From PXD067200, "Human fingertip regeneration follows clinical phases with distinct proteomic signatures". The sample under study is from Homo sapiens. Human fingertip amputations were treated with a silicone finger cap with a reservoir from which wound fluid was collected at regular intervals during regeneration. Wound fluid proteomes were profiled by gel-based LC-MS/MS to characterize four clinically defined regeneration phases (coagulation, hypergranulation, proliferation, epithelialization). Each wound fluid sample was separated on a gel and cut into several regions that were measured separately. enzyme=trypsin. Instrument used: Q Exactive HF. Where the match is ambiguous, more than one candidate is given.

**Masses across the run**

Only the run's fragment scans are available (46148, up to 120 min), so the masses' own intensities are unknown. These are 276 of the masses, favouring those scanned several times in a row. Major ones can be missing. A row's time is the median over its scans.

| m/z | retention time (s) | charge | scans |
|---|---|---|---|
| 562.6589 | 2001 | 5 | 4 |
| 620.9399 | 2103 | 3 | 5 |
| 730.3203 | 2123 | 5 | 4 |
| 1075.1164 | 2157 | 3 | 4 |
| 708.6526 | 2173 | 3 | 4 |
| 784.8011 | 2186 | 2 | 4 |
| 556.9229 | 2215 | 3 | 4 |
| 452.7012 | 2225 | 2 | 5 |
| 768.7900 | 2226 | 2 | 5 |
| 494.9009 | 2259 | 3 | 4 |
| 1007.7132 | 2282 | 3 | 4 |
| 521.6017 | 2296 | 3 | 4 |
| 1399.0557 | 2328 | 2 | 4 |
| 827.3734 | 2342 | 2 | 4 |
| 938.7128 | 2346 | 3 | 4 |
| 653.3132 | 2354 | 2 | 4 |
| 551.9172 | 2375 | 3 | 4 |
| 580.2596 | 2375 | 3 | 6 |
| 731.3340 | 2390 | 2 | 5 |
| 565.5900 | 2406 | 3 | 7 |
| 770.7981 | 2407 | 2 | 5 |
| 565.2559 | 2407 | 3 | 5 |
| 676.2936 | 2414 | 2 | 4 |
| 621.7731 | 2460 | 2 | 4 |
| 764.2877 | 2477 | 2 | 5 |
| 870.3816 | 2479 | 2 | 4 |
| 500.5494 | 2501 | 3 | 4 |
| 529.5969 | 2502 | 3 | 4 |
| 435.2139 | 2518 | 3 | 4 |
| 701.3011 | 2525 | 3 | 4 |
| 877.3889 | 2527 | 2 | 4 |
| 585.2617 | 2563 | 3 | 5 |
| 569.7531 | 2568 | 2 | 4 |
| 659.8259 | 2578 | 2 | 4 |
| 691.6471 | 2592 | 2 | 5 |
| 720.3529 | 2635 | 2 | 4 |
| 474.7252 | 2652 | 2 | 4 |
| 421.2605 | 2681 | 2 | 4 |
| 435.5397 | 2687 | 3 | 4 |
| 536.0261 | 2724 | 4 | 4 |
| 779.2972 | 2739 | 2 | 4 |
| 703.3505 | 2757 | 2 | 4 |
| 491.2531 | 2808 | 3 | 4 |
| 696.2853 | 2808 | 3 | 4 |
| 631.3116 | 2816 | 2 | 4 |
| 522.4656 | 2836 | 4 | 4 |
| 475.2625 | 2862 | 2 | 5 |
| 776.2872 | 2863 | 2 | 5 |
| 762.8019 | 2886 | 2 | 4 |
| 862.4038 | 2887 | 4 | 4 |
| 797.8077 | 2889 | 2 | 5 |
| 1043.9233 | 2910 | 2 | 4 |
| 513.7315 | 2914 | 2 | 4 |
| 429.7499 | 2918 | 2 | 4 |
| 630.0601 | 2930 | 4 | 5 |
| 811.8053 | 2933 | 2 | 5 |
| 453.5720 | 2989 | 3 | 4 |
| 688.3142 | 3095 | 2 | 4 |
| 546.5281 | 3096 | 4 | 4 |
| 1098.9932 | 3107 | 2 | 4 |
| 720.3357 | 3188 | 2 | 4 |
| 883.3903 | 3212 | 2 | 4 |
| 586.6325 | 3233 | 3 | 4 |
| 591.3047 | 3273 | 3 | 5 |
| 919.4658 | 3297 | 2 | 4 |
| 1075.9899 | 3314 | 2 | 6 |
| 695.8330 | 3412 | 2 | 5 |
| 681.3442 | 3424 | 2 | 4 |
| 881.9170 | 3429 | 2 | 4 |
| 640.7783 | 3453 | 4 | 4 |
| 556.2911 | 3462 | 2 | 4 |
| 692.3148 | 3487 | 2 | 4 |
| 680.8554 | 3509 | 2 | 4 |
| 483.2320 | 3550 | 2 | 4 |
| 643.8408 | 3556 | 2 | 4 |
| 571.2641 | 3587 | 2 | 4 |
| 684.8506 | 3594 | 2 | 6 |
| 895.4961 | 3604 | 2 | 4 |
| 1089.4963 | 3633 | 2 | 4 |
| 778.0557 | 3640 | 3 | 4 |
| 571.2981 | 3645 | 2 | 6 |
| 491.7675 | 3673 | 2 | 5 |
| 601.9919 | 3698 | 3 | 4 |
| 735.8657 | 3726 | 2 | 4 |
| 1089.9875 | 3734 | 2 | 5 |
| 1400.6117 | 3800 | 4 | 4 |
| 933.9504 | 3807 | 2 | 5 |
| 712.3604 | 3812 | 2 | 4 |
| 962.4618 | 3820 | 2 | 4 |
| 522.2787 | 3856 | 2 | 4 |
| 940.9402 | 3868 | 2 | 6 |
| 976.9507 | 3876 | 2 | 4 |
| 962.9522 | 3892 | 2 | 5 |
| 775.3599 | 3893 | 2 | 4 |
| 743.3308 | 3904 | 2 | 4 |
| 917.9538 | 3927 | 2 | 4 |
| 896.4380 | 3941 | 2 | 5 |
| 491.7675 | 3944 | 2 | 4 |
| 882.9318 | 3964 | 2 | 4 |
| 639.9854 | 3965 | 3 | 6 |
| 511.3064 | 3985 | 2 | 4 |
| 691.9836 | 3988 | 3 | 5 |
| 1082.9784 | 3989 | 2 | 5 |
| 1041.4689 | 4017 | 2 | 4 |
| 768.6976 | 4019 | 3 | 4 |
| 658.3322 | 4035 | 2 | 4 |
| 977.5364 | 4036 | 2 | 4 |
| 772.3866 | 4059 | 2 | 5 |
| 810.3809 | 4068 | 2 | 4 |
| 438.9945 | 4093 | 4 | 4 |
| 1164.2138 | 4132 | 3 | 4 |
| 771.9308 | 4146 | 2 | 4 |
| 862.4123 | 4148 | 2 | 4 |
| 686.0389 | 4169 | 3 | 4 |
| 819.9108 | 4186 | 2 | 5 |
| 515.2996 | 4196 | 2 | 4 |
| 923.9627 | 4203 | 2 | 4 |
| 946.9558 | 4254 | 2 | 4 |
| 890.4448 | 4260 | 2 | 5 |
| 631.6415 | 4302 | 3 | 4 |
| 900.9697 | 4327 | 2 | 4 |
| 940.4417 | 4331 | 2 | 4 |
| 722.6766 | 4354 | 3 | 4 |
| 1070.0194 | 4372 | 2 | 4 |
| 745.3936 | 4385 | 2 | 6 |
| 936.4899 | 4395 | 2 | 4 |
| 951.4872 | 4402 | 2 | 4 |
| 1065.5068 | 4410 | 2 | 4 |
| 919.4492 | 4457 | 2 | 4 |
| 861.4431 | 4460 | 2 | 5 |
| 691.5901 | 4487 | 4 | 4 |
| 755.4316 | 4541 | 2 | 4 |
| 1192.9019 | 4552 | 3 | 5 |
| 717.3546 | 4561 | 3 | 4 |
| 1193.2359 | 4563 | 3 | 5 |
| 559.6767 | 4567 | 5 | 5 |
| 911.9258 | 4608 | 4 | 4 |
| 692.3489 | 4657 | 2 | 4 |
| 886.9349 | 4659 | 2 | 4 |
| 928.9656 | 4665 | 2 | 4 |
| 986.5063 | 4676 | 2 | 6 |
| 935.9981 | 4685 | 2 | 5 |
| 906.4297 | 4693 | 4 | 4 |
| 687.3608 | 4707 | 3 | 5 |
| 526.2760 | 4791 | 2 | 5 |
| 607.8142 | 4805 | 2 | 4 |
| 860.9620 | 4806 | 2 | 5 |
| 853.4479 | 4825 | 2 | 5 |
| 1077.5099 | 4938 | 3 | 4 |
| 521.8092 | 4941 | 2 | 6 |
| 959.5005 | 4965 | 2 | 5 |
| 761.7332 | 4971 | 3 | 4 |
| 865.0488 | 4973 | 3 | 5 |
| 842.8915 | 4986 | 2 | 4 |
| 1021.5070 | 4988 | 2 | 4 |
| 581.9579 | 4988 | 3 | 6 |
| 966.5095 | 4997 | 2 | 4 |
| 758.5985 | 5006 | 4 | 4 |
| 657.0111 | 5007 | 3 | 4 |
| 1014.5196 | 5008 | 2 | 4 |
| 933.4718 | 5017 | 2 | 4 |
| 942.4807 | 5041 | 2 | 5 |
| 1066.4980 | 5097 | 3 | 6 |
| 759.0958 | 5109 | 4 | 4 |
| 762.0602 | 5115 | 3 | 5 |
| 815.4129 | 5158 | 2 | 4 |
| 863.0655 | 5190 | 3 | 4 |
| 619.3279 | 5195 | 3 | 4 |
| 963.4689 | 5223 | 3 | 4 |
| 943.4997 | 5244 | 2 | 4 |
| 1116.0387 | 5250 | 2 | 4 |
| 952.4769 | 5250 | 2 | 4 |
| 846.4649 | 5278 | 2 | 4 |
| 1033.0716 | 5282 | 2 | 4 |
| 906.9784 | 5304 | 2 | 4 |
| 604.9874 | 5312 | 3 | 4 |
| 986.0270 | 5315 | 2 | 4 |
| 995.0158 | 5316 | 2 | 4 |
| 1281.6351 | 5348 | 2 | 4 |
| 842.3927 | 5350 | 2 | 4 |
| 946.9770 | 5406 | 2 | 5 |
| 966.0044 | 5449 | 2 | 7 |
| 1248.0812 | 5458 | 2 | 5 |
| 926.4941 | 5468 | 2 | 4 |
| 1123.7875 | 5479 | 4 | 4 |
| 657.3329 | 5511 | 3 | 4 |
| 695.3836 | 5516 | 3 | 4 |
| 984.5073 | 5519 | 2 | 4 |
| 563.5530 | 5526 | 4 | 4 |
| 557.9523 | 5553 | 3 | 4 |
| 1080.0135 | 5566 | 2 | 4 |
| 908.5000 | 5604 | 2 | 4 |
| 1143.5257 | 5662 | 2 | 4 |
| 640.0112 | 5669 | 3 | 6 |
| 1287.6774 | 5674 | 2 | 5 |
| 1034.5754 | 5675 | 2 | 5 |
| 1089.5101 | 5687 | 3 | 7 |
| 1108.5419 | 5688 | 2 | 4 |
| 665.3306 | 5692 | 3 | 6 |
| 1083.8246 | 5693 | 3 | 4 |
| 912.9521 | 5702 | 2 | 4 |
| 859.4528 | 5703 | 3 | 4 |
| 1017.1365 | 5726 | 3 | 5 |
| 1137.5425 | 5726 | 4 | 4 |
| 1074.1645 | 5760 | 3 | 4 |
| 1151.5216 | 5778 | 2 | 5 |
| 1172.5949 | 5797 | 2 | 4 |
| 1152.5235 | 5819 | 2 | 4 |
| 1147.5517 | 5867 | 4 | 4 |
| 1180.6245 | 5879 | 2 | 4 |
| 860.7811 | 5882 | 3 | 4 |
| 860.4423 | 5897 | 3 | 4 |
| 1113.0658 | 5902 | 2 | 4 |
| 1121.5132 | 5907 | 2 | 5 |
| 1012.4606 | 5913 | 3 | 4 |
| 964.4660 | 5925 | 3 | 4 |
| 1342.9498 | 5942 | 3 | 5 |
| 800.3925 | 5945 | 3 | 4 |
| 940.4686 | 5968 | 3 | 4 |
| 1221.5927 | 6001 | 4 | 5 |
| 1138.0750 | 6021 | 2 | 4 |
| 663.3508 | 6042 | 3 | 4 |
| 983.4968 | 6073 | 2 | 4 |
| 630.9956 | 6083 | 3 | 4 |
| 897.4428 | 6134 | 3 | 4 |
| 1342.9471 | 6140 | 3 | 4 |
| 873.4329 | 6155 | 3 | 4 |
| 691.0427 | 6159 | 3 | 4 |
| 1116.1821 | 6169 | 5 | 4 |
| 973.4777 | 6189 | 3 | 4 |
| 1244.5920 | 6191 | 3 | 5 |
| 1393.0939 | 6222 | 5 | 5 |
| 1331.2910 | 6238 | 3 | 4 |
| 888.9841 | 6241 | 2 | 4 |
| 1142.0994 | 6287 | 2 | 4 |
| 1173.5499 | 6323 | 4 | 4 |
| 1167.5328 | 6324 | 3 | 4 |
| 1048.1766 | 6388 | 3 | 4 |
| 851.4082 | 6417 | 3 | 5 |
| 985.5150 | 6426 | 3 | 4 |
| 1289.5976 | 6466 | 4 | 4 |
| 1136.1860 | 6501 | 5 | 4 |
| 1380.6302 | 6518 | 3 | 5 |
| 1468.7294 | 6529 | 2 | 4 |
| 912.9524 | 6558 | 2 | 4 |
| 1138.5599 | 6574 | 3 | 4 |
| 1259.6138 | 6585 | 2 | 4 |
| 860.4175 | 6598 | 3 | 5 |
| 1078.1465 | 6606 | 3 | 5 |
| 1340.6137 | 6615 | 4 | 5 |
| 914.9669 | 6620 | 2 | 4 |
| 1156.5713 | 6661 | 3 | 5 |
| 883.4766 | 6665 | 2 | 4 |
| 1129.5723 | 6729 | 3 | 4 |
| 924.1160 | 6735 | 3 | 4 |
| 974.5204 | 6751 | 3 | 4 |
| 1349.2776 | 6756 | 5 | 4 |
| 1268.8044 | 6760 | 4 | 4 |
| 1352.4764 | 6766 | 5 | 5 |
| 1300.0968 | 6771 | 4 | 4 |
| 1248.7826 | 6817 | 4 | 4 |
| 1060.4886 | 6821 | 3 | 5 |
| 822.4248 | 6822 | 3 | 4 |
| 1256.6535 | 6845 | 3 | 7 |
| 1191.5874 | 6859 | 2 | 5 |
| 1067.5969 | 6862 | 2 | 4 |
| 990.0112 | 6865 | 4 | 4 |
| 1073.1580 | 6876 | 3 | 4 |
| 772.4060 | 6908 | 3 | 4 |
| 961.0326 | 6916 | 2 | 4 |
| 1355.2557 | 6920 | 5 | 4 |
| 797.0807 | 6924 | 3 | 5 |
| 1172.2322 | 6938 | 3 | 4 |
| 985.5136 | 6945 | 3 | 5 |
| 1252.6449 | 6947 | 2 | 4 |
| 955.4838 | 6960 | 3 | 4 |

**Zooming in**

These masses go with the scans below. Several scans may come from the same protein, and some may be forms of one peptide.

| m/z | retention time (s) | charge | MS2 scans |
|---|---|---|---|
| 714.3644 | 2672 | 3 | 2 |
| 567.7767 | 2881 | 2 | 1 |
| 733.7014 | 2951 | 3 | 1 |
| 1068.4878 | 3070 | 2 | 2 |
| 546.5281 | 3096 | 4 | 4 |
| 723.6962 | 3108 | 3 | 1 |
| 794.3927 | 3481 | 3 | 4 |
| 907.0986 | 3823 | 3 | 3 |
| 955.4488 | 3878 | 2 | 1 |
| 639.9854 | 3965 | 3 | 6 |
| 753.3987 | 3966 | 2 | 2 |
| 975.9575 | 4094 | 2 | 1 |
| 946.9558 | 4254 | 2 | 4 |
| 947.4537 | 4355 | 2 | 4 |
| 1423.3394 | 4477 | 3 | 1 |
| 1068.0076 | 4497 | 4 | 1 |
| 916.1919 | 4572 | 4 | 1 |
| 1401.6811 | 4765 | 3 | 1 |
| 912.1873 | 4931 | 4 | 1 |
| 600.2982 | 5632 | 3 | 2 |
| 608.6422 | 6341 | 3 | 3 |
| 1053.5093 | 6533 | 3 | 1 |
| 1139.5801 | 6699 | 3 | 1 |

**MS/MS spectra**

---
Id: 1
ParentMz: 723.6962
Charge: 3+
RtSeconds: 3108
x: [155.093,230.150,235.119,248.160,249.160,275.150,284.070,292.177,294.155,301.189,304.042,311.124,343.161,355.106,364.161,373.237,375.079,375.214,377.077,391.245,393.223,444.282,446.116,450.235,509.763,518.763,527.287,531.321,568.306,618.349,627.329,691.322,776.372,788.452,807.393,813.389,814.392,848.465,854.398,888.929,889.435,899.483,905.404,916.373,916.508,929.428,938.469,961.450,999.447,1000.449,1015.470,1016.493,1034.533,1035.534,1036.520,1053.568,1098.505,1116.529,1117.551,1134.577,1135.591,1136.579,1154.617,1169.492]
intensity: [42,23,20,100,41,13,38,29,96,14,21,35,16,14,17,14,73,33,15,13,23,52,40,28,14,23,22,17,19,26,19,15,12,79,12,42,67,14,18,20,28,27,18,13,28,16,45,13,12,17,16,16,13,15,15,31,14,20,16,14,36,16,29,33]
Peptide call: HK(+27.99)VYAC(+57.02)EVTHQGLSSPVTK, probability 80%; or (+27.99)-HKVYAC(+57.02)EVTHQGLSSPVTK, probability 5%
Localization is not certain.
Explained peaks (top candidate): 230.150: y(2)-H2O, 248.160: y(2), 294.155: b(2), 375.214: b(3)-H2O, 393.223: b(3), 444.282: y(4), 527.287: y(10)++, 531.321: y(5), 618.349: y(6), 627.329: b(5), 691.322: b(11)++, 776.372: b(13)++, 788.452: y(8), 807.393: y(15)++, 854.398: b(15)-H2O++, 888.929: y(16)++, 889.435: y(16)++ isotope, 899.483: y(9)-NH3, 916.508: y(9), 938.469: y(17)++, 961.450: b(17)++, 1015.470: b(8), 1053.568: y(10), 1098.505: b(9)-H2O, 1116.529: b(9), 1154.617: y(11)

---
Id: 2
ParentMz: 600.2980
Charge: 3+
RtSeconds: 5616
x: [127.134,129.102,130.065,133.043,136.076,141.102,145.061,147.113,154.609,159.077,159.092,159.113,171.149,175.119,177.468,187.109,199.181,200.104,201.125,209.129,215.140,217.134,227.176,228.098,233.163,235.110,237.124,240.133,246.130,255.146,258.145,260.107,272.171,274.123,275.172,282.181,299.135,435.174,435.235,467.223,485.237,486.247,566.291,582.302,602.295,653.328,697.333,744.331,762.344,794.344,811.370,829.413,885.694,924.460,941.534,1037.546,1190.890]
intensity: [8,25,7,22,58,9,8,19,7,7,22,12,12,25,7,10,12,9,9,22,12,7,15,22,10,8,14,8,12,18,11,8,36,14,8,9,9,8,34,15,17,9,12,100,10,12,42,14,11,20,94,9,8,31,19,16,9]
Peptide call: SGTASVVC(+57.02)LLNN(+0.98)FYPR, probability 98%
Explained peaks: 133.043: imm(C(cam)), 136.076: imm(Y), 145.061: b(2), 159.077: int(GT), 159.113: int(SV-CO), 175.119: y(1), 187.109: int(SV), 199.181: int(LL-CO), 227.176: int(LL), 228.098: b(3)-H2O, 240.133: int(ASV-H2O), 246.130: int(C(+57.02)L-CO), 255.146: y(2)-NH3, 258.145: int(ASV), 260.107: int(VC(+57.02)), 272.171: y(2), 274.123: int(C(+57.02)L), 299.135: b(4)-H2O, 435.235: y(3), 485.237: b(6)-H2O, 582.302: y(4), 697.333: y(5), 744.331: b(8)-H2O, 762.344: b(8), 794.344: y(6)-NH3, 811.370: y(6), 924.460: y(7), 1037.546: y(8)

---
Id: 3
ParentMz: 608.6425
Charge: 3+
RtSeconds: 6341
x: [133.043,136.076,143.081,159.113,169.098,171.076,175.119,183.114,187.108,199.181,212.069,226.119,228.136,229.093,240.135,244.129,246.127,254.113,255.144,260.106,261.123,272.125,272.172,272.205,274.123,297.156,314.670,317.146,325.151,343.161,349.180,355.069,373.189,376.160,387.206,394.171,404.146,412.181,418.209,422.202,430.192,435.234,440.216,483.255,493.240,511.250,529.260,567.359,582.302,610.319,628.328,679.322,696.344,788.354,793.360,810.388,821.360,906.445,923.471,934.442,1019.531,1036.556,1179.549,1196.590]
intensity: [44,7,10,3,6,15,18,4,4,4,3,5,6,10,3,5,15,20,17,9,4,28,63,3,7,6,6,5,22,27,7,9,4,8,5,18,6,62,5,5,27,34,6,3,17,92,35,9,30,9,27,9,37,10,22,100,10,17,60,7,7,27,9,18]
Against scan 2, the neutral mass is about 25.03 Da heavier. Recurring here: scan 2's y(1), y(2), y(3) and y(4).
Peptide call: (+26.02)-SGTASVVC(+57.02)LLNNFYPR, probability 90%
Explained peaks: 133.043: imm(C(cam)), 136.076: imm(Y), 143.081: a(2), 159.113: int(SV-CO), 169.098: int(SV-H2O), 171.076: b(2), 175.119: y(1), 187.108: int(SV), 228.136: int(LN), 229.093: int(NN), 244.129: a(3), 246.127: int(C(+57.02)L-CO), 254.113: b(3)-H2O, 255.144: y(2)-NH3, 260.106: int(VC(+57.02)), 261.123: int(YP), 272.125: b(3), 272.172: y(2), 274.123: int(C(+57.02)L), 317.146: int(GTAS), 325.151: b(4)-H2O, 343.161: b(4), 373.189: int(VC(+57.02)L), 376.160: int(NNF), 387.206: int(C(+57.02)LL), 412.181: b(5)-H2O, 418.209: y(3)-NH3, 430.192: b(5), 435.234: y(3), 511.250: b(6)-H2O, 529.260: b(6), 582.302: y(4), 610.319: b(7)-H2O, 628.328: b(7), 679.322: y(5)-NH3, 696.344: y(5), 788.354: b(8), 793.360: y(6)-NH3, 810.388: y(6), 906.445: y(7)-NH3, 923.471: y(7), 1019.531: y(8)-NH3, 1036.556: y(8), 1179.549: y(9)-NH3, 1196.590: y(9)

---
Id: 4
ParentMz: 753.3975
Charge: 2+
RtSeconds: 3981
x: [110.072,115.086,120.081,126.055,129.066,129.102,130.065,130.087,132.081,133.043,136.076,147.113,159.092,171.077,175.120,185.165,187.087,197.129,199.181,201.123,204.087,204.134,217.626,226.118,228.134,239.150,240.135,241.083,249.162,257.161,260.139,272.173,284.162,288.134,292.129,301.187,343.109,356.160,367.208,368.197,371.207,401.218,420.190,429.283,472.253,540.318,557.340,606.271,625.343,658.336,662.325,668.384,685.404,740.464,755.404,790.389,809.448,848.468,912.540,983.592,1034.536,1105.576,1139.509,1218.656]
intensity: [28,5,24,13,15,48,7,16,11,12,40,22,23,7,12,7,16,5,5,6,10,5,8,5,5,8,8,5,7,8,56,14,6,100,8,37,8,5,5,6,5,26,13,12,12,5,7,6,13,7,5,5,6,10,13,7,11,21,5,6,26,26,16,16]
Peptide call: TWLAWYQQKPGK, probability 99%
Explained peaks: 129.102: y(1)-H2O, 130.087: y(1)-NH3, 136.076: imm(Y), 147.113: y(1), 159.092: imm(W), 204.134: y(2), 257.161: int(QK), 260.139: a(2), 284.162: y(3)-NH3, 288.134: b(2), 292.129: int(YQ), 301.187: y(3), 371.207: int(WLA), 401.218: b(3), 420.190: int(YQQ), 429.283: y(4), 472.253: b(4), 540.318: y(5)-NH3, 557.340: y(5), 606.271: int(WYQQ), 658.336: b(5), 685.404: y(6), 848.468: y(7), 1034.536: y(8), 1105.576: y(9), 1218.656: y(10)

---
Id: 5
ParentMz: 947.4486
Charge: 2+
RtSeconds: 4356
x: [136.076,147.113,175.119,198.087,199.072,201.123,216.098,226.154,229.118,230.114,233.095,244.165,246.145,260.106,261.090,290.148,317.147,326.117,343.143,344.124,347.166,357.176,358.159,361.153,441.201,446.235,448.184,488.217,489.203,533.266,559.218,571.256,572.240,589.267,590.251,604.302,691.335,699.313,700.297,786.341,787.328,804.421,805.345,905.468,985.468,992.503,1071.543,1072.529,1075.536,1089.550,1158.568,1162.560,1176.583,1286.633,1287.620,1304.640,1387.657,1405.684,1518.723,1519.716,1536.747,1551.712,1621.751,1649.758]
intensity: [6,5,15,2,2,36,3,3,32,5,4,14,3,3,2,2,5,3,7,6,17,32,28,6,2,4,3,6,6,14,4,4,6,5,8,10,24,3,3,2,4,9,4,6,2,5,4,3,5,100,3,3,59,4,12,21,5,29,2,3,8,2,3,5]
Peptide call: DIQMTQSPSTLSASVGDR isolated at M+1, probability 70%; or DIQ(+0.98)MTQSPSTLSASVGDR, probability 20%
Deamidation and a 13C precursor both add about 1 Da.
Explained peaks (top candidate): 175.119: y(1), 198.087: int(QS-H2O), 201.123: a(2), 216.098: int(QS), 229.118: b(2), 230.114: int(TQ), 233.095: int(MT), 260.106: int(QM), 290.148: y(2), 317.147: int(TQS), 343.143: int(QMT-H2O), 347.166: y(3), 357.176: b(3), 361.153: int(QMT), 446.235: y(4), 448.184: int(MTQS), 488.217: b(4), 533.266: y(5), 571.256: b(5)-H2O, 572.240: b(5)-NH3, 589.267: b(5), 604.302: y(6), 691.335: y(7), 699.313: b(6)-H2O, 700.297: b(6)-NH3, 786.341: b(7)-H2O, 787.328: b(7)-NH3, 804.421: y(8), 905.468: y(9), 992.503: y(10), 1071.543: y(11)-H2O, 1072.529: y(11)-NH3, 1089.550: y(11), 1158.568: y(12)-H2O, 1176.583: y(12), 1286.633: y(13)-H2O, 1287.620: y(13)-NH3, 1304.640: y(13), 1405.684: y(14), 1518.723: y(15)-H2O, 1519.716: y(15)-NH3

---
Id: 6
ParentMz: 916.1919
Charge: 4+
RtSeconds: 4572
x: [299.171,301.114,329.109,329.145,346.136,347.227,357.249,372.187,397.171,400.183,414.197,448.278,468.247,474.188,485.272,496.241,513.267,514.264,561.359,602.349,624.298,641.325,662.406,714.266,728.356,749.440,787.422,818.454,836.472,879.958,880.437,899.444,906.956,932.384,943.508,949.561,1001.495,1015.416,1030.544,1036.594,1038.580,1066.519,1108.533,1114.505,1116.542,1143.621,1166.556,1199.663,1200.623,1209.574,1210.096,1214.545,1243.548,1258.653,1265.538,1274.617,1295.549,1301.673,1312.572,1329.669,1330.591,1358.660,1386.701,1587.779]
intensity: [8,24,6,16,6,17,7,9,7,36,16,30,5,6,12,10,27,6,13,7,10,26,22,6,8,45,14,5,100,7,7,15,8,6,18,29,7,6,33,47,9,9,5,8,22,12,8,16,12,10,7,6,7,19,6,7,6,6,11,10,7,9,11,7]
Peptide call: VDNALQSGNSQESVTEQDSK(+42.01)DSTYSLSSTLTLSK, probability 85%; or something else, probability 15%
Explained peaks: 299.171: int(NAL), 301.114: int(DNA), 329.145: b(3), 346.136: int(SGNS), 347.227: y(3), 372.187: a(4), 400.183: b(4), 414.197: int(DNAL), 448.278: y(4), 485.272: a(5), 496.241: b(5)-NH3, 513.267: b(5), 561.359: y(5), 624.298: b(6)-NH3, 641.325: b(6), 662.406: y(6), 728.356: b(7), 749.440: y(7), 818.454: y(8)-H2O, 836.472: y(8), 880.437: y(16)++, 949.561: y(9), 1036.594: y(10), 1066.519: y(19)++, 1108.533: y(20)-NH3++, 1114.505: b(11), 1166.556: y(21)++, 1199.663: y(11), 1210.096: y(22)++, 1243.548: b(12), 1274.617: y(23)++, 1312.572: b(13)-H2O, 1330.591: b(13)

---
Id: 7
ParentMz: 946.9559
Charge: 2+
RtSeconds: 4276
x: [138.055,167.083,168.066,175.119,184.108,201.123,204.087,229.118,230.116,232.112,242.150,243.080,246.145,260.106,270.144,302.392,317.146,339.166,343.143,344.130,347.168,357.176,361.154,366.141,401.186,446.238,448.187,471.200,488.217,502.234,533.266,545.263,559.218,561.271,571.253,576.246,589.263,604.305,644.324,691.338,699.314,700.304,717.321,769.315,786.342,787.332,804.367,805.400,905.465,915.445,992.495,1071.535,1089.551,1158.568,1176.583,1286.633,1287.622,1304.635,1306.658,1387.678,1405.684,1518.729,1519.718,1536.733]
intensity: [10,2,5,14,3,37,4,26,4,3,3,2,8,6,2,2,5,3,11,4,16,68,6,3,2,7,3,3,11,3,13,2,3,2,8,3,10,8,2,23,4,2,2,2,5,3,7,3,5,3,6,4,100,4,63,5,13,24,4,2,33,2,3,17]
Peptide call: DIQMTQSPSTLSASVGDR, probability 99%
Explained peaks: 175.119: y(1), 201.123: a(2), 229.118: b(2), 232.112: int(QM-CO), 242.150: int(IQ), 260.106: int(QM), 317.146: int(TQS), 339.166: b(3)-H2O, 343.143: int(QMT-H2O), 347.168: y(3), 357.176: b(3), 361.154: int(QMT), 446.238: y(4), 448.187: int(MTQS), 488.217: b(4), 533.266: y(5), 561.271: a(5), 571.253: b(5)-H2O, 589.263: b(5), 604.305: y(6), 691.338: y(7), 699.314: b(6)-H2O, 700.304: b(6)-NH3, 717.321: b(6), 786.342: b(7)-H2O, 787.332: b(7)-NH3, 905.465: y(9), 992.495: y(10), 1071.535: y(11)-H2O, 1089.551: y(11), 1158.568: y(12)-H2O, 1176.583: y(12), 1286.633: y(13)-H2O, 1287.622: y(13)-NH3, 1304.635: y(13), 1387.678: y(14)-H2O, 1405.684: y(14), 1518.729: y(15)-H2O, 1519.718: y(15)-NH3, 1536.733: y(15)

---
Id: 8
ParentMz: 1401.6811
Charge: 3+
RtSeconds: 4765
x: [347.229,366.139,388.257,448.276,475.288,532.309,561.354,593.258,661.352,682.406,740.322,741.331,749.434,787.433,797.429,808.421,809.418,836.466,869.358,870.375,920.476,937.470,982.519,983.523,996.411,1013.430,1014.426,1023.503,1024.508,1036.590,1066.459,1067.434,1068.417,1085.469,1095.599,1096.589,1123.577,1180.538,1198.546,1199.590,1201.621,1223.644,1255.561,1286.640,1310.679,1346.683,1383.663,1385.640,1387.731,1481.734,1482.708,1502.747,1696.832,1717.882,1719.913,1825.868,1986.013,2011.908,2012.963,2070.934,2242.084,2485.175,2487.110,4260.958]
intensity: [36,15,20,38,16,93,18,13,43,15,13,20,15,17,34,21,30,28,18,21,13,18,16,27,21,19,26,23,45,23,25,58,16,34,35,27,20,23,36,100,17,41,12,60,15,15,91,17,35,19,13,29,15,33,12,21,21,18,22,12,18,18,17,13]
Peptide call: (+42.01)-VQWKVDNALQSGNSQESVTEQDSKDSTYSLSSTLTLSK, probability 15%; or VQWK(+42.01)VDNALQSGNSQESVTEQDSKDSTYSLSSTLTLSK, probability 15%; or something else, probability 70%
Localization is not certain.
Explained peaks (top candidate): 347.229: y(3), 448.276: y(4), 475.288: y(9)++, 561.354: y(5), 749.434: y(7), 836.466: y(8), 1036.590: y(10), 1096.589: b(9), 1387.731: y(13), 1482.708: b(13), 1502.747: y(14), 1717.882: y(16), 2012.963: b(18)

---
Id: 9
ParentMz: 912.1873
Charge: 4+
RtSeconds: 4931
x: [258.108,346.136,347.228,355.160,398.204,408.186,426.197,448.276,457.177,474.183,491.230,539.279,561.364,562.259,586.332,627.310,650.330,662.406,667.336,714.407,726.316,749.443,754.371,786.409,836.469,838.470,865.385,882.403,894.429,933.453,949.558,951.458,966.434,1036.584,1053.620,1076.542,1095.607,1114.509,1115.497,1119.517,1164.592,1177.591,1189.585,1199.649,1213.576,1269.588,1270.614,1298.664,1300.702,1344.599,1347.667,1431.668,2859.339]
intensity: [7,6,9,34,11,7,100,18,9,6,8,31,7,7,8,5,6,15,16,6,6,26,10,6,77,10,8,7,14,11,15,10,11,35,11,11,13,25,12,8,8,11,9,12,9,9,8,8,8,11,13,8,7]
Peptide call: (+26.02)-VDNALQSGNSQESVTEQDSKDSTYSLSSTLTLSK, probability 40%; or something else, probability 60%
Explained peaks: 258.108: int(QE), 346.136: int(SGNS), 347.228: y(3), 355.160: b(3), 398.204: a(4), 408.186: b(4)-H2O, 426.197: b(4), 448.276: y(4), 474.183: int(TEQD), 539.279: b(5), 561.364: y(5), 662.406: y(6), 667.336: b(6), 749.443: y(7), 754.371: b(7), 836.469: y(8), 949.558: y(9), 1036.584: y(10), 1199.649: y(11), 1300.702: y(12)

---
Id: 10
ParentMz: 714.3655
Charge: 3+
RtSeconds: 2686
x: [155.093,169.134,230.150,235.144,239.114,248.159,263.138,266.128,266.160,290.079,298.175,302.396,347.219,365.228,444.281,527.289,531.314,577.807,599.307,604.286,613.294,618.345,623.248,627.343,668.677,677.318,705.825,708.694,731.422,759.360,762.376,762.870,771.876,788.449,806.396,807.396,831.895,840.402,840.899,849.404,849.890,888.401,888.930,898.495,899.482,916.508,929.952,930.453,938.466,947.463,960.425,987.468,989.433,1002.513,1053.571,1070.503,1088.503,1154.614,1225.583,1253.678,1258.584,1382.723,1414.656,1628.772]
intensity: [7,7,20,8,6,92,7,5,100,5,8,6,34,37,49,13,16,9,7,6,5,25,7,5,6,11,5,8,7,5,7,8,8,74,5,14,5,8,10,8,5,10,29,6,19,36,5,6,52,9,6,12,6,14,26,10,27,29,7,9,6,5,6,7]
Peptide call: HKVYAC(+57.02)EVTHQGLSSPVTK, probability 99%
Explained peaks: 230.150: y(2)-H2O, 235.144: int(VY-CO), 239.114: int(TH), 248.159: y(2), 263.138: int(VY), 266.160: b(2), 290.079: int(C(+57.02)E), 298.175: int(PVT), 347.219: b(3)-H2O, 365.228: b(3), 444.281: y(4), 527.289: y(10)++, 531.314: y(5), 577.807: y(11)++, 604.286: b(10)-H2O++, 613.294: b(10)++, 618.345: y(6), 627.343: y(12)++, 668.677: y(18)+++, 677.318: b(11)++, 705.825: b(12)++, 708.694: precursor-NH3+++, 731.422: y(7), 759.360: b(6), 762.376: b(13)++, 762.870: y(14)-H2O++, 771.876: y(14)++, 788.449: y(8), 807.396: y(15)++, 840.402: b(15)-H2O++, 840.899: b(15)-NH3++, 849.404: b(15)++, 888.401: b(7), 888.930: y(16)++, 898.495: y(9)-H2O, 899.482: y(9)-NH3, 916.508: y(9), 929.952: y(17)-NH3++, 930.453: y(17)-NH3++ isotope, 938.466: y(17)++, 947.463: b(17)++, 987.468: b(8), 1002.513: y(18)++, 1053.571: y(10), 1070.503: b(9)-H2O, 1088.503: b(9), 1154.614: y(11), 1225.583: b(10), 1253.678: y(12), 1382.723: y(13)

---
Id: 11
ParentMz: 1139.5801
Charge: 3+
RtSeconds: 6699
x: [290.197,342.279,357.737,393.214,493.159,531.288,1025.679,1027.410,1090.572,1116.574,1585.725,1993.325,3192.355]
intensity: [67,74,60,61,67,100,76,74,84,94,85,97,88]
Peptide call: GTGLHRYVWLVYEQDRPLKC(+57.02)DEPILSN(+0.98)R isolated at M+1, probability 15%; or GTGLHRYVWLVYEQ(+0.98)DRPLKC(+57.02)DEPILSNR isolated at M+1, probability 10%; or GTGLHRYVWLVYEQDRPLKC(+57.02)DEPILSNR isolated at M+2, probability 5%; or something else, probability 70%
Deamidation and a 13C precursor both add about 1 Da.
Explained peaks (top candidate): 393.214: b(7)++

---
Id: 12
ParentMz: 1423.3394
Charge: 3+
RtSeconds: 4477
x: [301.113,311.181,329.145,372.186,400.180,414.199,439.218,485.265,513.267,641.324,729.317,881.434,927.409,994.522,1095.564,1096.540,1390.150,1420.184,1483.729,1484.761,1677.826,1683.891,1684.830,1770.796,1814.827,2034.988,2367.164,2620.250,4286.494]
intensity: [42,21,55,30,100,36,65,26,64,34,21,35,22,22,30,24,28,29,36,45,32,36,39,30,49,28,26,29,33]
Peptide call: unidentified

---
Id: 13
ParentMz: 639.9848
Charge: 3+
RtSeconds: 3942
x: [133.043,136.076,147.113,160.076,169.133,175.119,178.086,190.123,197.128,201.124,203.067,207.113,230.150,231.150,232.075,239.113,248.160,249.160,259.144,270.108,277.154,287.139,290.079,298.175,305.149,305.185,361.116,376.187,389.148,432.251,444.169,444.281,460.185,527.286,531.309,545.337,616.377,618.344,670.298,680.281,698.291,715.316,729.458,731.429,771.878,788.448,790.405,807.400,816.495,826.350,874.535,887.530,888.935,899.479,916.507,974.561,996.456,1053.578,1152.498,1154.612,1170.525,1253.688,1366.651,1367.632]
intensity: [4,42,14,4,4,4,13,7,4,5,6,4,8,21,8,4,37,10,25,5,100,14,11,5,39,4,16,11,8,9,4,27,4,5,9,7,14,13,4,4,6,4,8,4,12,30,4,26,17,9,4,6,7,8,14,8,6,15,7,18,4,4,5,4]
Compared with scan 10, the neutral mass is about 223.14 Da lighter. The peaks in common include scan 10's y(9), y(10), y(10)++, y(11), y(12), y(14)++, y(15)++ and y(16)++.
Peptide call: (+42.01)-VYAC(+57.02)EVTHQGLSSPVTK, probability 85%; or something else, probability 15%
Explained peaks: 133.043: imm(C(cam)), 136.076: imm(Y), 147.113: y(1), 169.133: int(PV-CO), 197.128: int(PV), 201.124: int(VT), 230.150: y(2)-H2O, 232.075: int(AC(+57.02)), 239.113: int(TH), 248.160: y(2), 277.154: a(2), 287.139: b(2)-H2O, 290.079: int(C(+57.02)E), 298.175: int(PVT), 305.149: b(2), 361.116: int(AC(+57.02)E), 376.187: b(3), 389.148: int(C(+57.02)EV), 444.281: y(4), 460.185: int(AC(+57.02)EV), 527.286: y(10)++, 531.309: y(5), 618.344: y(6), 731.429: y(7), 771.878: y(14)++, 788.448: y(8), 807.400: y(15)++, 888.935: y(16)++, 899.479: y(9)-NH3, 916.507: y(9), 1053.578: y(10), 1154.612: y(11), 1253.688: y(12)

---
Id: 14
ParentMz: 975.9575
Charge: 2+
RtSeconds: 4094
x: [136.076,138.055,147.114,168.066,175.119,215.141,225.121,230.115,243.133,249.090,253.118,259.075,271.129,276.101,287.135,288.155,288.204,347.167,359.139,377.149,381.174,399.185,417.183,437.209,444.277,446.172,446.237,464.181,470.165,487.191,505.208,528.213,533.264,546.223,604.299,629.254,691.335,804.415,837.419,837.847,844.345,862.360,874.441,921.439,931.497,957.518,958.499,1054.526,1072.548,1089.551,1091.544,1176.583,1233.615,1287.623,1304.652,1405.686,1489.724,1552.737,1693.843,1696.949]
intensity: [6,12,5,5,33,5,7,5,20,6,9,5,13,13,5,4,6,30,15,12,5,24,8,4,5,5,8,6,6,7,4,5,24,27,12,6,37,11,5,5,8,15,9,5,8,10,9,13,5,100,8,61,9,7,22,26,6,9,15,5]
Relative to scan 7, this peptide measures about 58.00 Da heavier. The peaks in common include scan 7's y(4), y(5), y(6), y(7), y(11), y(12), y(13) and y(14). Moved by the same mass: that scan's b(4) to 546.223.
Peptide call: (+42.01)-DIQM(+15.99)TQSPSTLSASVGDR, probability 99%
Explained peaks: 175.119: y(1), 230.115: int(TQ), 243.133: a(2), 249.090: int(M(+15.99)T), 253.118: b(2)-H2O, 271.129: b(2), 276.101: int(QM(+15.99)), 347.167: y(3), 359.139: int(QM(+15.99)T-H2O), 377.149: int(QM(+15.99)T), 381.174: b(3)-H2O, 399.185: b(3), 446.237: y(4), 464.181: int(M(+15.99)TQS), 505.208: int(QM(+15.99)TQ), 528.213: b(4)-H2O, 533.264: y(5), 546.223: b(4), 604.299: y(6), 629.254: b(5)-H2O, 691.335: y(7), 804.415: y(8), 844.345: b(7)-H2O, 862.360: b(7), 1089.551: y(11), 1176.583: y(12), 1287.623: y(13)-NH3, 1304.652: y(13), 1405.686: y(14), 1552.737: y(15)

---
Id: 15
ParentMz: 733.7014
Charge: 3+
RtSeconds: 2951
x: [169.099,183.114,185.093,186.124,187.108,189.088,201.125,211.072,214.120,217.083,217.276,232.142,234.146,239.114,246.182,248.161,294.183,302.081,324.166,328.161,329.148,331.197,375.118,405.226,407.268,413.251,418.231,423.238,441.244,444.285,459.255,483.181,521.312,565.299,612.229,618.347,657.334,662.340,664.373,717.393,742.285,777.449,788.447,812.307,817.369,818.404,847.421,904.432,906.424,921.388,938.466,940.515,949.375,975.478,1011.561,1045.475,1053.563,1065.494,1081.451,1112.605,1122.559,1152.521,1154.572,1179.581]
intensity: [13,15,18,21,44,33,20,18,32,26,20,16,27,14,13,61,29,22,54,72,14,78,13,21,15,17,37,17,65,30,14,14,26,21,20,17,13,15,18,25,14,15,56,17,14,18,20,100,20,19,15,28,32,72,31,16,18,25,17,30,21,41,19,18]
Relative to scan 10, this peptide measures about 58.01 Da heavier. Recurring here: scan 10's y(2), y(4), y(6), y(8), y(10) and y(17)++. Shifted by that mass: that scan's b(2) to 324.166, b(3) to 423.238, b(6) to 817.369, b(8) to 1045.475.
Peptide call: HK(+58.01)VYAC(+57.02)EVTHQGLSSPVTK, probability 75%; or something else, probability 25%
Explained peaks: 248.161: y(2), 324.166: b(2), 405.226: b(3)-H2O, 423.238: b(3), 444.285: y(4), 618.347: y(6), 657.334: b(5), 788.447: y(8), 817.369: b(6), 938.466: y(17)++, 1045.475: b(8), 1053.563: y(10)

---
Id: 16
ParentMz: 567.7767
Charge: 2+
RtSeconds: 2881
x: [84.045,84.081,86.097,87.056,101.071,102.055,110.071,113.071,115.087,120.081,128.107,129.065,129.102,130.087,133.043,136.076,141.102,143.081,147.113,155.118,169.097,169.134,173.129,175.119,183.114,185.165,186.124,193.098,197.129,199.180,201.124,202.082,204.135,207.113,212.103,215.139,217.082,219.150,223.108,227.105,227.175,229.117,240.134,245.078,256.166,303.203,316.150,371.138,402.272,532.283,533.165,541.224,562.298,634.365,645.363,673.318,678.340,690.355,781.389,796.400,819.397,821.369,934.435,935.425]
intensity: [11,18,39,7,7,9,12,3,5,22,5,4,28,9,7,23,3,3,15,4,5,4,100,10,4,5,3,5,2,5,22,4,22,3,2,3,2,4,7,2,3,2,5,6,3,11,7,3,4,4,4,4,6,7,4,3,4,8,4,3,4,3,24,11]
Peptide call: SLDEQC(+57.02)VVGK, probability 99%
Explained peaks: 84.045: imm(E-H2O), 84.081: imm(K-NH3), 86.097: imm(L/I), 101.071: imm(Q), 102.055: imm(E), 129.102: y(1)-H2O, 130.087: y(1)-NH3, 133.043: imm(C(cam)), 147.113: y(1), 173.129: a(2), 183.114: b(2)-H2O, 186.124: y(2)-H2O, 201.124: b(2), 204.135: y(2), 217.082: int(DE-CO), 229.117: int(LD), 245.078: int(DE), 256.166: int(VVG), 303.203: y(3), 316.150: b(3), 402.272: y(4), 533.165: int(DEQC(+57.02)), 562.298: y(5), 690.355: y(6), 819.397: y(7), 934.435: y(8)

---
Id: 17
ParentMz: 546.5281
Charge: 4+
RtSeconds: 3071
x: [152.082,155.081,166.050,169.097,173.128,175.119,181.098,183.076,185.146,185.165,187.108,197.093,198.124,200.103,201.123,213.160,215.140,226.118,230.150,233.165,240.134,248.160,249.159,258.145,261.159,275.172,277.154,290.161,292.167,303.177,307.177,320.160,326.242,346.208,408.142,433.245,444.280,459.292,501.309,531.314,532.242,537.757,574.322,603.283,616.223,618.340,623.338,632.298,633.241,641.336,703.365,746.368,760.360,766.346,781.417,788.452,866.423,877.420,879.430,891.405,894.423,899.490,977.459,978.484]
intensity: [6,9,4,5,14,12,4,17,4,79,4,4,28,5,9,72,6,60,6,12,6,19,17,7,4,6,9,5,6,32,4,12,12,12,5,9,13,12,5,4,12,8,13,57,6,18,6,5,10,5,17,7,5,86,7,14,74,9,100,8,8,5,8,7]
Peptide call: (+42.01)-HKVYAC(+57.02)EVTHQGLSSPVTK, probability 35%; or something else, probability 65%
Explained peaks: 152.082: a(1), 230.150: y(2)-H2O, 248.160: y(2), 290.161: b(2)-H2O, 444.280: y(4), 531.314: y(5), 618.340: y(6), 623.338: b(5)-H2O, 641.336: b(5), 788.452: y(8), 899.490: y(9)-NH3

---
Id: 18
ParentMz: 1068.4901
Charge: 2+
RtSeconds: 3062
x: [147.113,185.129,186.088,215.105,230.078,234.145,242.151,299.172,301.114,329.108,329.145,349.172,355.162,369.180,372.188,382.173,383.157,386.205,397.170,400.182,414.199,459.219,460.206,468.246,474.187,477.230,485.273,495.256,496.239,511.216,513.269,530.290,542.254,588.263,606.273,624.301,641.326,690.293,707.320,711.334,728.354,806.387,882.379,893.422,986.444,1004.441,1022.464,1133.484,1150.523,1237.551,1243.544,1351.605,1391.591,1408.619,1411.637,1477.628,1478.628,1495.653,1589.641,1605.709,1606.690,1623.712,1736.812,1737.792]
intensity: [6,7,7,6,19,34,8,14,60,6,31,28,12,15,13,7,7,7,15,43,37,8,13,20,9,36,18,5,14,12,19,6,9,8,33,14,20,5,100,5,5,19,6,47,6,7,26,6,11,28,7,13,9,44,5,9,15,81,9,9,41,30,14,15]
Against scan 6, the neutral mass is about 1525.77 Da lighter. The peaks in common include that scan's b(3), b(4), b(5), b(6), b(7) and b(12).
Peptide call: VDNALQSGNSQESVTEQDSK, probability 99%
Explained peaks: 147.113: y(1), 185.129: int(AL), 186.088: int(NA), 215.105: b(2), 230.078: int(DN), 234.145: y(2), 242.151: int(LQ), 299.172: int(NAL), 301.114: int(DNA), 329.145: b(3), 349.172: y(3), 372.188: a(4), 382.173: b(4)-H2O, 383.157: b(4)-NH3, 386.205: int(LQSG), 400.182: b(4), 414.199: int(DNAL), 459.219: y(4)-H2O, 460.206: y(4)-NH3, 474.187: int(TEQD), 477.230: y(4), 485.273: a(5), 495.256: b(5)-H2O, 496.239: b(5)-NH3, 513.269: b(5), 588.263: y(5)-H2O, 606.273: y(5), 624.301: b(6)-NH3, 641.326: b(6), 690.293: y(6)-NH3, 707.320: y(6), 711.334: b(7)-NH3, 728.354: b(7), 806.387: y(7), 893.422: y(8), 986.444: b(10), 1022.464: y(9), 1150.523: y(10), 1237.551: y(11), 1243.544: b(12), 1351.605: y(12), 1391.591: y(13)-NH3, 1408.619: y(13), 1411.637: b(14)-H2O, 1477.628: y(14)-H2O, 1478.628: y(14)-NH3, 1495.653: y(14), 1605.709: y(15)-H2O, 1606.690: y(15)-NH3, 1623.712: y(15)

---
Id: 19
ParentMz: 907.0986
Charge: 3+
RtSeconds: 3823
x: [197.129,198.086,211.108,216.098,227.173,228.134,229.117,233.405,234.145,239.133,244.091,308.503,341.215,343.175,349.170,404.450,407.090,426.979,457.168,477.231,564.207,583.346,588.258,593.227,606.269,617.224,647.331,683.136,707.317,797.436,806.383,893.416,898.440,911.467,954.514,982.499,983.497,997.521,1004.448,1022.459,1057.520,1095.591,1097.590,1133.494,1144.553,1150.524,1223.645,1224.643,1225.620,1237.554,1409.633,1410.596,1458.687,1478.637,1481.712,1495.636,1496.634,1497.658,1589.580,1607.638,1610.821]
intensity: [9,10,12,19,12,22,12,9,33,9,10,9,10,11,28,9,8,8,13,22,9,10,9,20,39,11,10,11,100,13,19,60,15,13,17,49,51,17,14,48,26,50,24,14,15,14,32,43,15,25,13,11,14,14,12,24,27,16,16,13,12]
Relative to scan 18, this peptide measures about 583.31 Da heavier. Shared peaks include scan 18's y(5), y(6), y(7), y(8), y(9), y(10), y(11) and y(14). Moved by the same mass: that scan's b(4) to 983.497 (b(8) here), b(6) to 1224.643 (b(10) here).
Peptide call: VQWK(+42.01)VDNALQSGNSQESVTEQDSK, probability 85%; or something else, probability 15%
Explained peaks: 198.086: int(QS-H2O), 211.108: b(2)-NH3, 216.098: int(QS), 228.134: b(2), 234.145: y(2), 244.091: int(QD), 349.170: y(3), 477.231: y(4), 588.258: y(5)-H2O, 606.269: y(5), 647.331: b(11)-H2O++, 707.317: y(6), 806.383: y(7), 893.416: y(8), 983.497: b(8), 1004.448: y(9)-H2O, 1022.459: y(9), 1057.520: b(19)++, 1133.494: y(10)-NH3, 1144.553: y(21)-H2O++, 1150.524: y(10), 1224.643: b(10), 1237.554: y(11), 1478.637: y(14)-NH3, 1495.636: y(14), 1496.634: y(14) isotope

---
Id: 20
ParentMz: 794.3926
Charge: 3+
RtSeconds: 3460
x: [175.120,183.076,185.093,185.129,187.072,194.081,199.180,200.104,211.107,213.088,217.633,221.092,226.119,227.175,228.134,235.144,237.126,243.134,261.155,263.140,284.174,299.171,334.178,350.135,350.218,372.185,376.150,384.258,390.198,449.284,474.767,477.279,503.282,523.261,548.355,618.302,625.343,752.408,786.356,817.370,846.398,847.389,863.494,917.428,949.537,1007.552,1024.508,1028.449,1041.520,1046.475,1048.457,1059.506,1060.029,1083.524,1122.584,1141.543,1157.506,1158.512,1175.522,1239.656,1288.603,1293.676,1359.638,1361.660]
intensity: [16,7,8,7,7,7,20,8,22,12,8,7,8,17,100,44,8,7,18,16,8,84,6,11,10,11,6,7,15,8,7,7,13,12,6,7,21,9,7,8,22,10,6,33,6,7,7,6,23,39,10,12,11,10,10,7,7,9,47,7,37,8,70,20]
Peptide call: VYAC(+57.02)EVTHQ(+0.98)GLSSPVTKSFNR, probability 55%; or something else, probability 45%
Explained peaks: 175.120: y(1), 235.144: a(2), 263.140: b(2), 334.178: b(3), 474.767: y(8)++, 523.261: y(4), 752.408: y(6), 1024.508: y(18)++, 1060.029: y(19)++, 1122.584: y(10), 1141.543: y(20)++

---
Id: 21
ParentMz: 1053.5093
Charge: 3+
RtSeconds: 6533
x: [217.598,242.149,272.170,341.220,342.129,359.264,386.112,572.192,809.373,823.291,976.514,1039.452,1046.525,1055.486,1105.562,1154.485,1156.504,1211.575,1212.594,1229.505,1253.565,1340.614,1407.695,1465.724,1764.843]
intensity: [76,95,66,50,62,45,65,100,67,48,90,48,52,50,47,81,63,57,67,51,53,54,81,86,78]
Peptide call: not identified

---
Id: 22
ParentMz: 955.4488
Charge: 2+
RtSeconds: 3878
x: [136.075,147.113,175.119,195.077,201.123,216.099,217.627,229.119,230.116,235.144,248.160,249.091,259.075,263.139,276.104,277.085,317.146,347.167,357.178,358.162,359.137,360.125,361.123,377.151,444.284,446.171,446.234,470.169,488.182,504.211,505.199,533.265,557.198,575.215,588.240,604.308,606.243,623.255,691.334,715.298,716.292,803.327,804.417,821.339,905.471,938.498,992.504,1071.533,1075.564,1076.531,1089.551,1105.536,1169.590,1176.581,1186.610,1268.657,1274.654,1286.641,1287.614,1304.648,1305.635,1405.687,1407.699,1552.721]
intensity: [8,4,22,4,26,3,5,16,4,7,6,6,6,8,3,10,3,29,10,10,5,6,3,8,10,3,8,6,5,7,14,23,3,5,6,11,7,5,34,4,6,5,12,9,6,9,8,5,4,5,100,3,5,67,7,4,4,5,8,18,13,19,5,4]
Against scan 7, the neutral mass is about 16.99 Da heavier. The peaks in common include scan 7's y(6), y(7), y(9), y(10), y(11), y(12), y(13) and y(14). Shifted by that mass: that scan's b(4) to 505.199, b(5) to 606.243.
Peptide call: DIQ(+0.98)M(+15.99)TQSPSTLSASVGDR, probability 98%
Explained peaks: 175.119: y(1), 201.123: a(2), 216.099: int(QS), 229.119: b(2), 249.091: int(M(+15.99)T), 277.085: int(Q(+0.98)M(+15.99)), 317.146: int(TQS), 347.167: y(3), 358.162: b(3), 359.137: int(M(+15.99)TQ-H2O), 377.151: int(M(+15.99)TQ), 446.234: y(4), 505.199: b(4), 533.265: y(5), 588.240: b(5)-H2O, 604.308: y(6), 606.243: b(5), 691.334: y(7), 716.292: b(6)-H2O, 803.327: b(7)-H2O, 804.417: y(8), 821.339: b(7), 905.471: y(9), 992.504: y(10), 1071.533: y(11)-H2O, 1089.551: y(11), 1176.581: y(12), 1286.641: y(13)-H2O, 1287.614: y(13)-NH3, 1304.648: y(13), 1405.687: y(14), 1552.721: y(15)

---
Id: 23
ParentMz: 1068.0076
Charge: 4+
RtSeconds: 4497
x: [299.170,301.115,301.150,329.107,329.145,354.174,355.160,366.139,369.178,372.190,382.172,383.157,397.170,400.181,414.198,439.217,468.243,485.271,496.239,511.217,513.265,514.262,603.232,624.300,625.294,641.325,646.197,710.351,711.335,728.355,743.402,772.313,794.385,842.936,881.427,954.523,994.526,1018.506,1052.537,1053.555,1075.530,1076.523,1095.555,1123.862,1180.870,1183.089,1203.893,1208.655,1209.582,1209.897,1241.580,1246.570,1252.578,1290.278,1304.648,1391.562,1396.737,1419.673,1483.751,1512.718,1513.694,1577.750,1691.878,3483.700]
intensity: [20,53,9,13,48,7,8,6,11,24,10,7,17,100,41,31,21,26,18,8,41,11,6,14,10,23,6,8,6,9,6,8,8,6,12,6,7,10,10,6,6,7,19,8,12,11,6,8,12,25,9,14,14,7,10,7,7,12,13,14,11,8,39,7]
Peptide call: no peptide assigned

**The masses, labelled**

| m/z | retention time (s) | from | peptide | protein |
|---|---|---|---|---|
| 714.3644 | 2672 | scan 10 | HKVYAC(+57.02)EVTHQGLSSPVTK | Immunoglobulin kappa light chain (P0DOX7) (or a close relative) |
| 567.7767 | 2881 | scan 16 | SLDEQC(+57.02)VVGK | PLSCR1 |
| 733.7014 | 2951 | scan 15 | HK(+58.01)VYAC(+57.02)EVTHQGLSSPVTK (uncertain) | Immunoglobulin kappa light chain (P0DOX7) (or a close relative), if the peptide is right |
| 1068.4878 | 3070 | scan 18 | VDNALQSGNSQESVTEQDSK | Immunoglobulin kappa light chain (P0DOX7) (or a close relative) |
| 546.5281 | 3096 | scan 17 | (+42.01)-HKVYAC(+57.02)EVTHQGLSSPVTK (only a guess) | Immunoglobulin kappa light chain (P0DOX7) (or a close relative), if the peptide is right |
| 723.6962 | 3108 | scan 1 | HK(+27.99)VYAC(+57.02)EVTHQGLSSPVTK (site uncertain) | Immunoglobulin kappa light chain (P0DOX7) (or a close relative) |
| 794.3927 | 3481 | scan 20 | VYAC(+57.02)EVTHQ(+0.98)GLSSPVTKSFNR (uncertain) | Immunoglobulin kappa light chain (P0DOX7) (or a close relative), if the peptide is right |
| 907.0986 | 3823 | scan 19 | VQWK(+42.01)VDNALQSGNSQESVTEQDSK | Immunoglobulin kappa light chain (P0DOX7) (or a close relative) |
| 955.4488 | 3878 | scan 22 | DIQ(+0.98)M(+15.99)TQSPSTLSASVGDR | Immunoglobulin kappa light chain (P0DOX7) (or a close relative) |
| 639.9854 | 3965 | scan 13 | (+42.01)-VYAC(+57.02)EVTHQGLSSPVTK | Immunoglobulin kappa light chain (P0DOX7) (or a close relative) |
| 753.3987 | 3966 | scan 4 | TWLAWYQQKPGK | Immunoglobulin kappa light chain (P0DOX7) |
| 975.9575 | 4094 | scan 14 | (+42.01)-DIQM(+15.99)TQSPSTLSASVGDR | Immunoglobulin kappa light chain (P0DOX7) (or a close relative) |
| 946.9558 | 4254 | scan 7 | DIQMTQSPSTLSASVGDR | Immunoglobulin kappa light chain (P0DOX7) (or a close relative) |
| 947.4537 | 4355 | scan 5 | DIQMTQSPSTLSASVGDR isolated at M+1 (uncertain) | Immunoglobulin kappa light chain (P0DOX7) (or a close relative) |
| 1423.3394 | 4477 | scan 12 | unlabelled | - |
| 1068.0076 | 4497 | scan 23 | unlabelled | - |
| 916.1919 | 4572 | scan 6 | VDNALQSGNSQESVTEQDSK(+42.01)DSTYSLSSTLTLSK | Immunoglobulin kappa light chain (P0DOX7) (or a close relative) |
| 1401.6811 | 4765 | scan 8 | (+42.01)-VQWKVDNALQSGNSQESVTEQDSKDSTYSLSSTLTLSK (only a guess) | Immunoglobulin kappa light chain (P0DOX7) (or a close relative), if the peptide is right |
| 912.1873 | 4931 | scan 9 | (+26.02)-VDNALQSGNSQESVTEQDSKDSTYSLSSTLTLSK (only a guess) | Immunoglobulin kappa light chain (P0DOX7) (or a close relative), if the peptide is right |
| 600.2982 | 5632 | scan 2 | SGTASVVC(+57.02)LLNN(+0.98)FYPR | Immunoglobulin kappa light chain (P0DOX7) (or a close relative) |
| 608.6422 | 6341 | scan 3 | (+26.02)-SGTASVVC(+57.02)LLNNFYPR | Immunoglobulin kappa light chain (P0DOX7) (or a close relative) |
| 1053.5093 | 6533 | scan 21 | unlabelled | - |
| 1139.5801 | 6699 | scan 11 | GTGLHRYVWLVYEQDRPLKC(+57.02)DEPILSN(+0.98)R isolated at M+1 (only a guess) | PEBP1, if the peptide is right |

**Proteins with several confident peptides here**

- Scans 1, 2, 3, 4, 5, 6, 7, 10, 13, 14, 18, 19 and 22: 8 peptides of Immunoglobulin kappa light chain (P0DOX7). These scans cover residues 1-18, 31-42, 127-142, 146-183 and 189-207 of its 214 residues. 7 of the peptides could also come from a close relative. Scans 8, 9, 15, 17 and 20 may belong here too.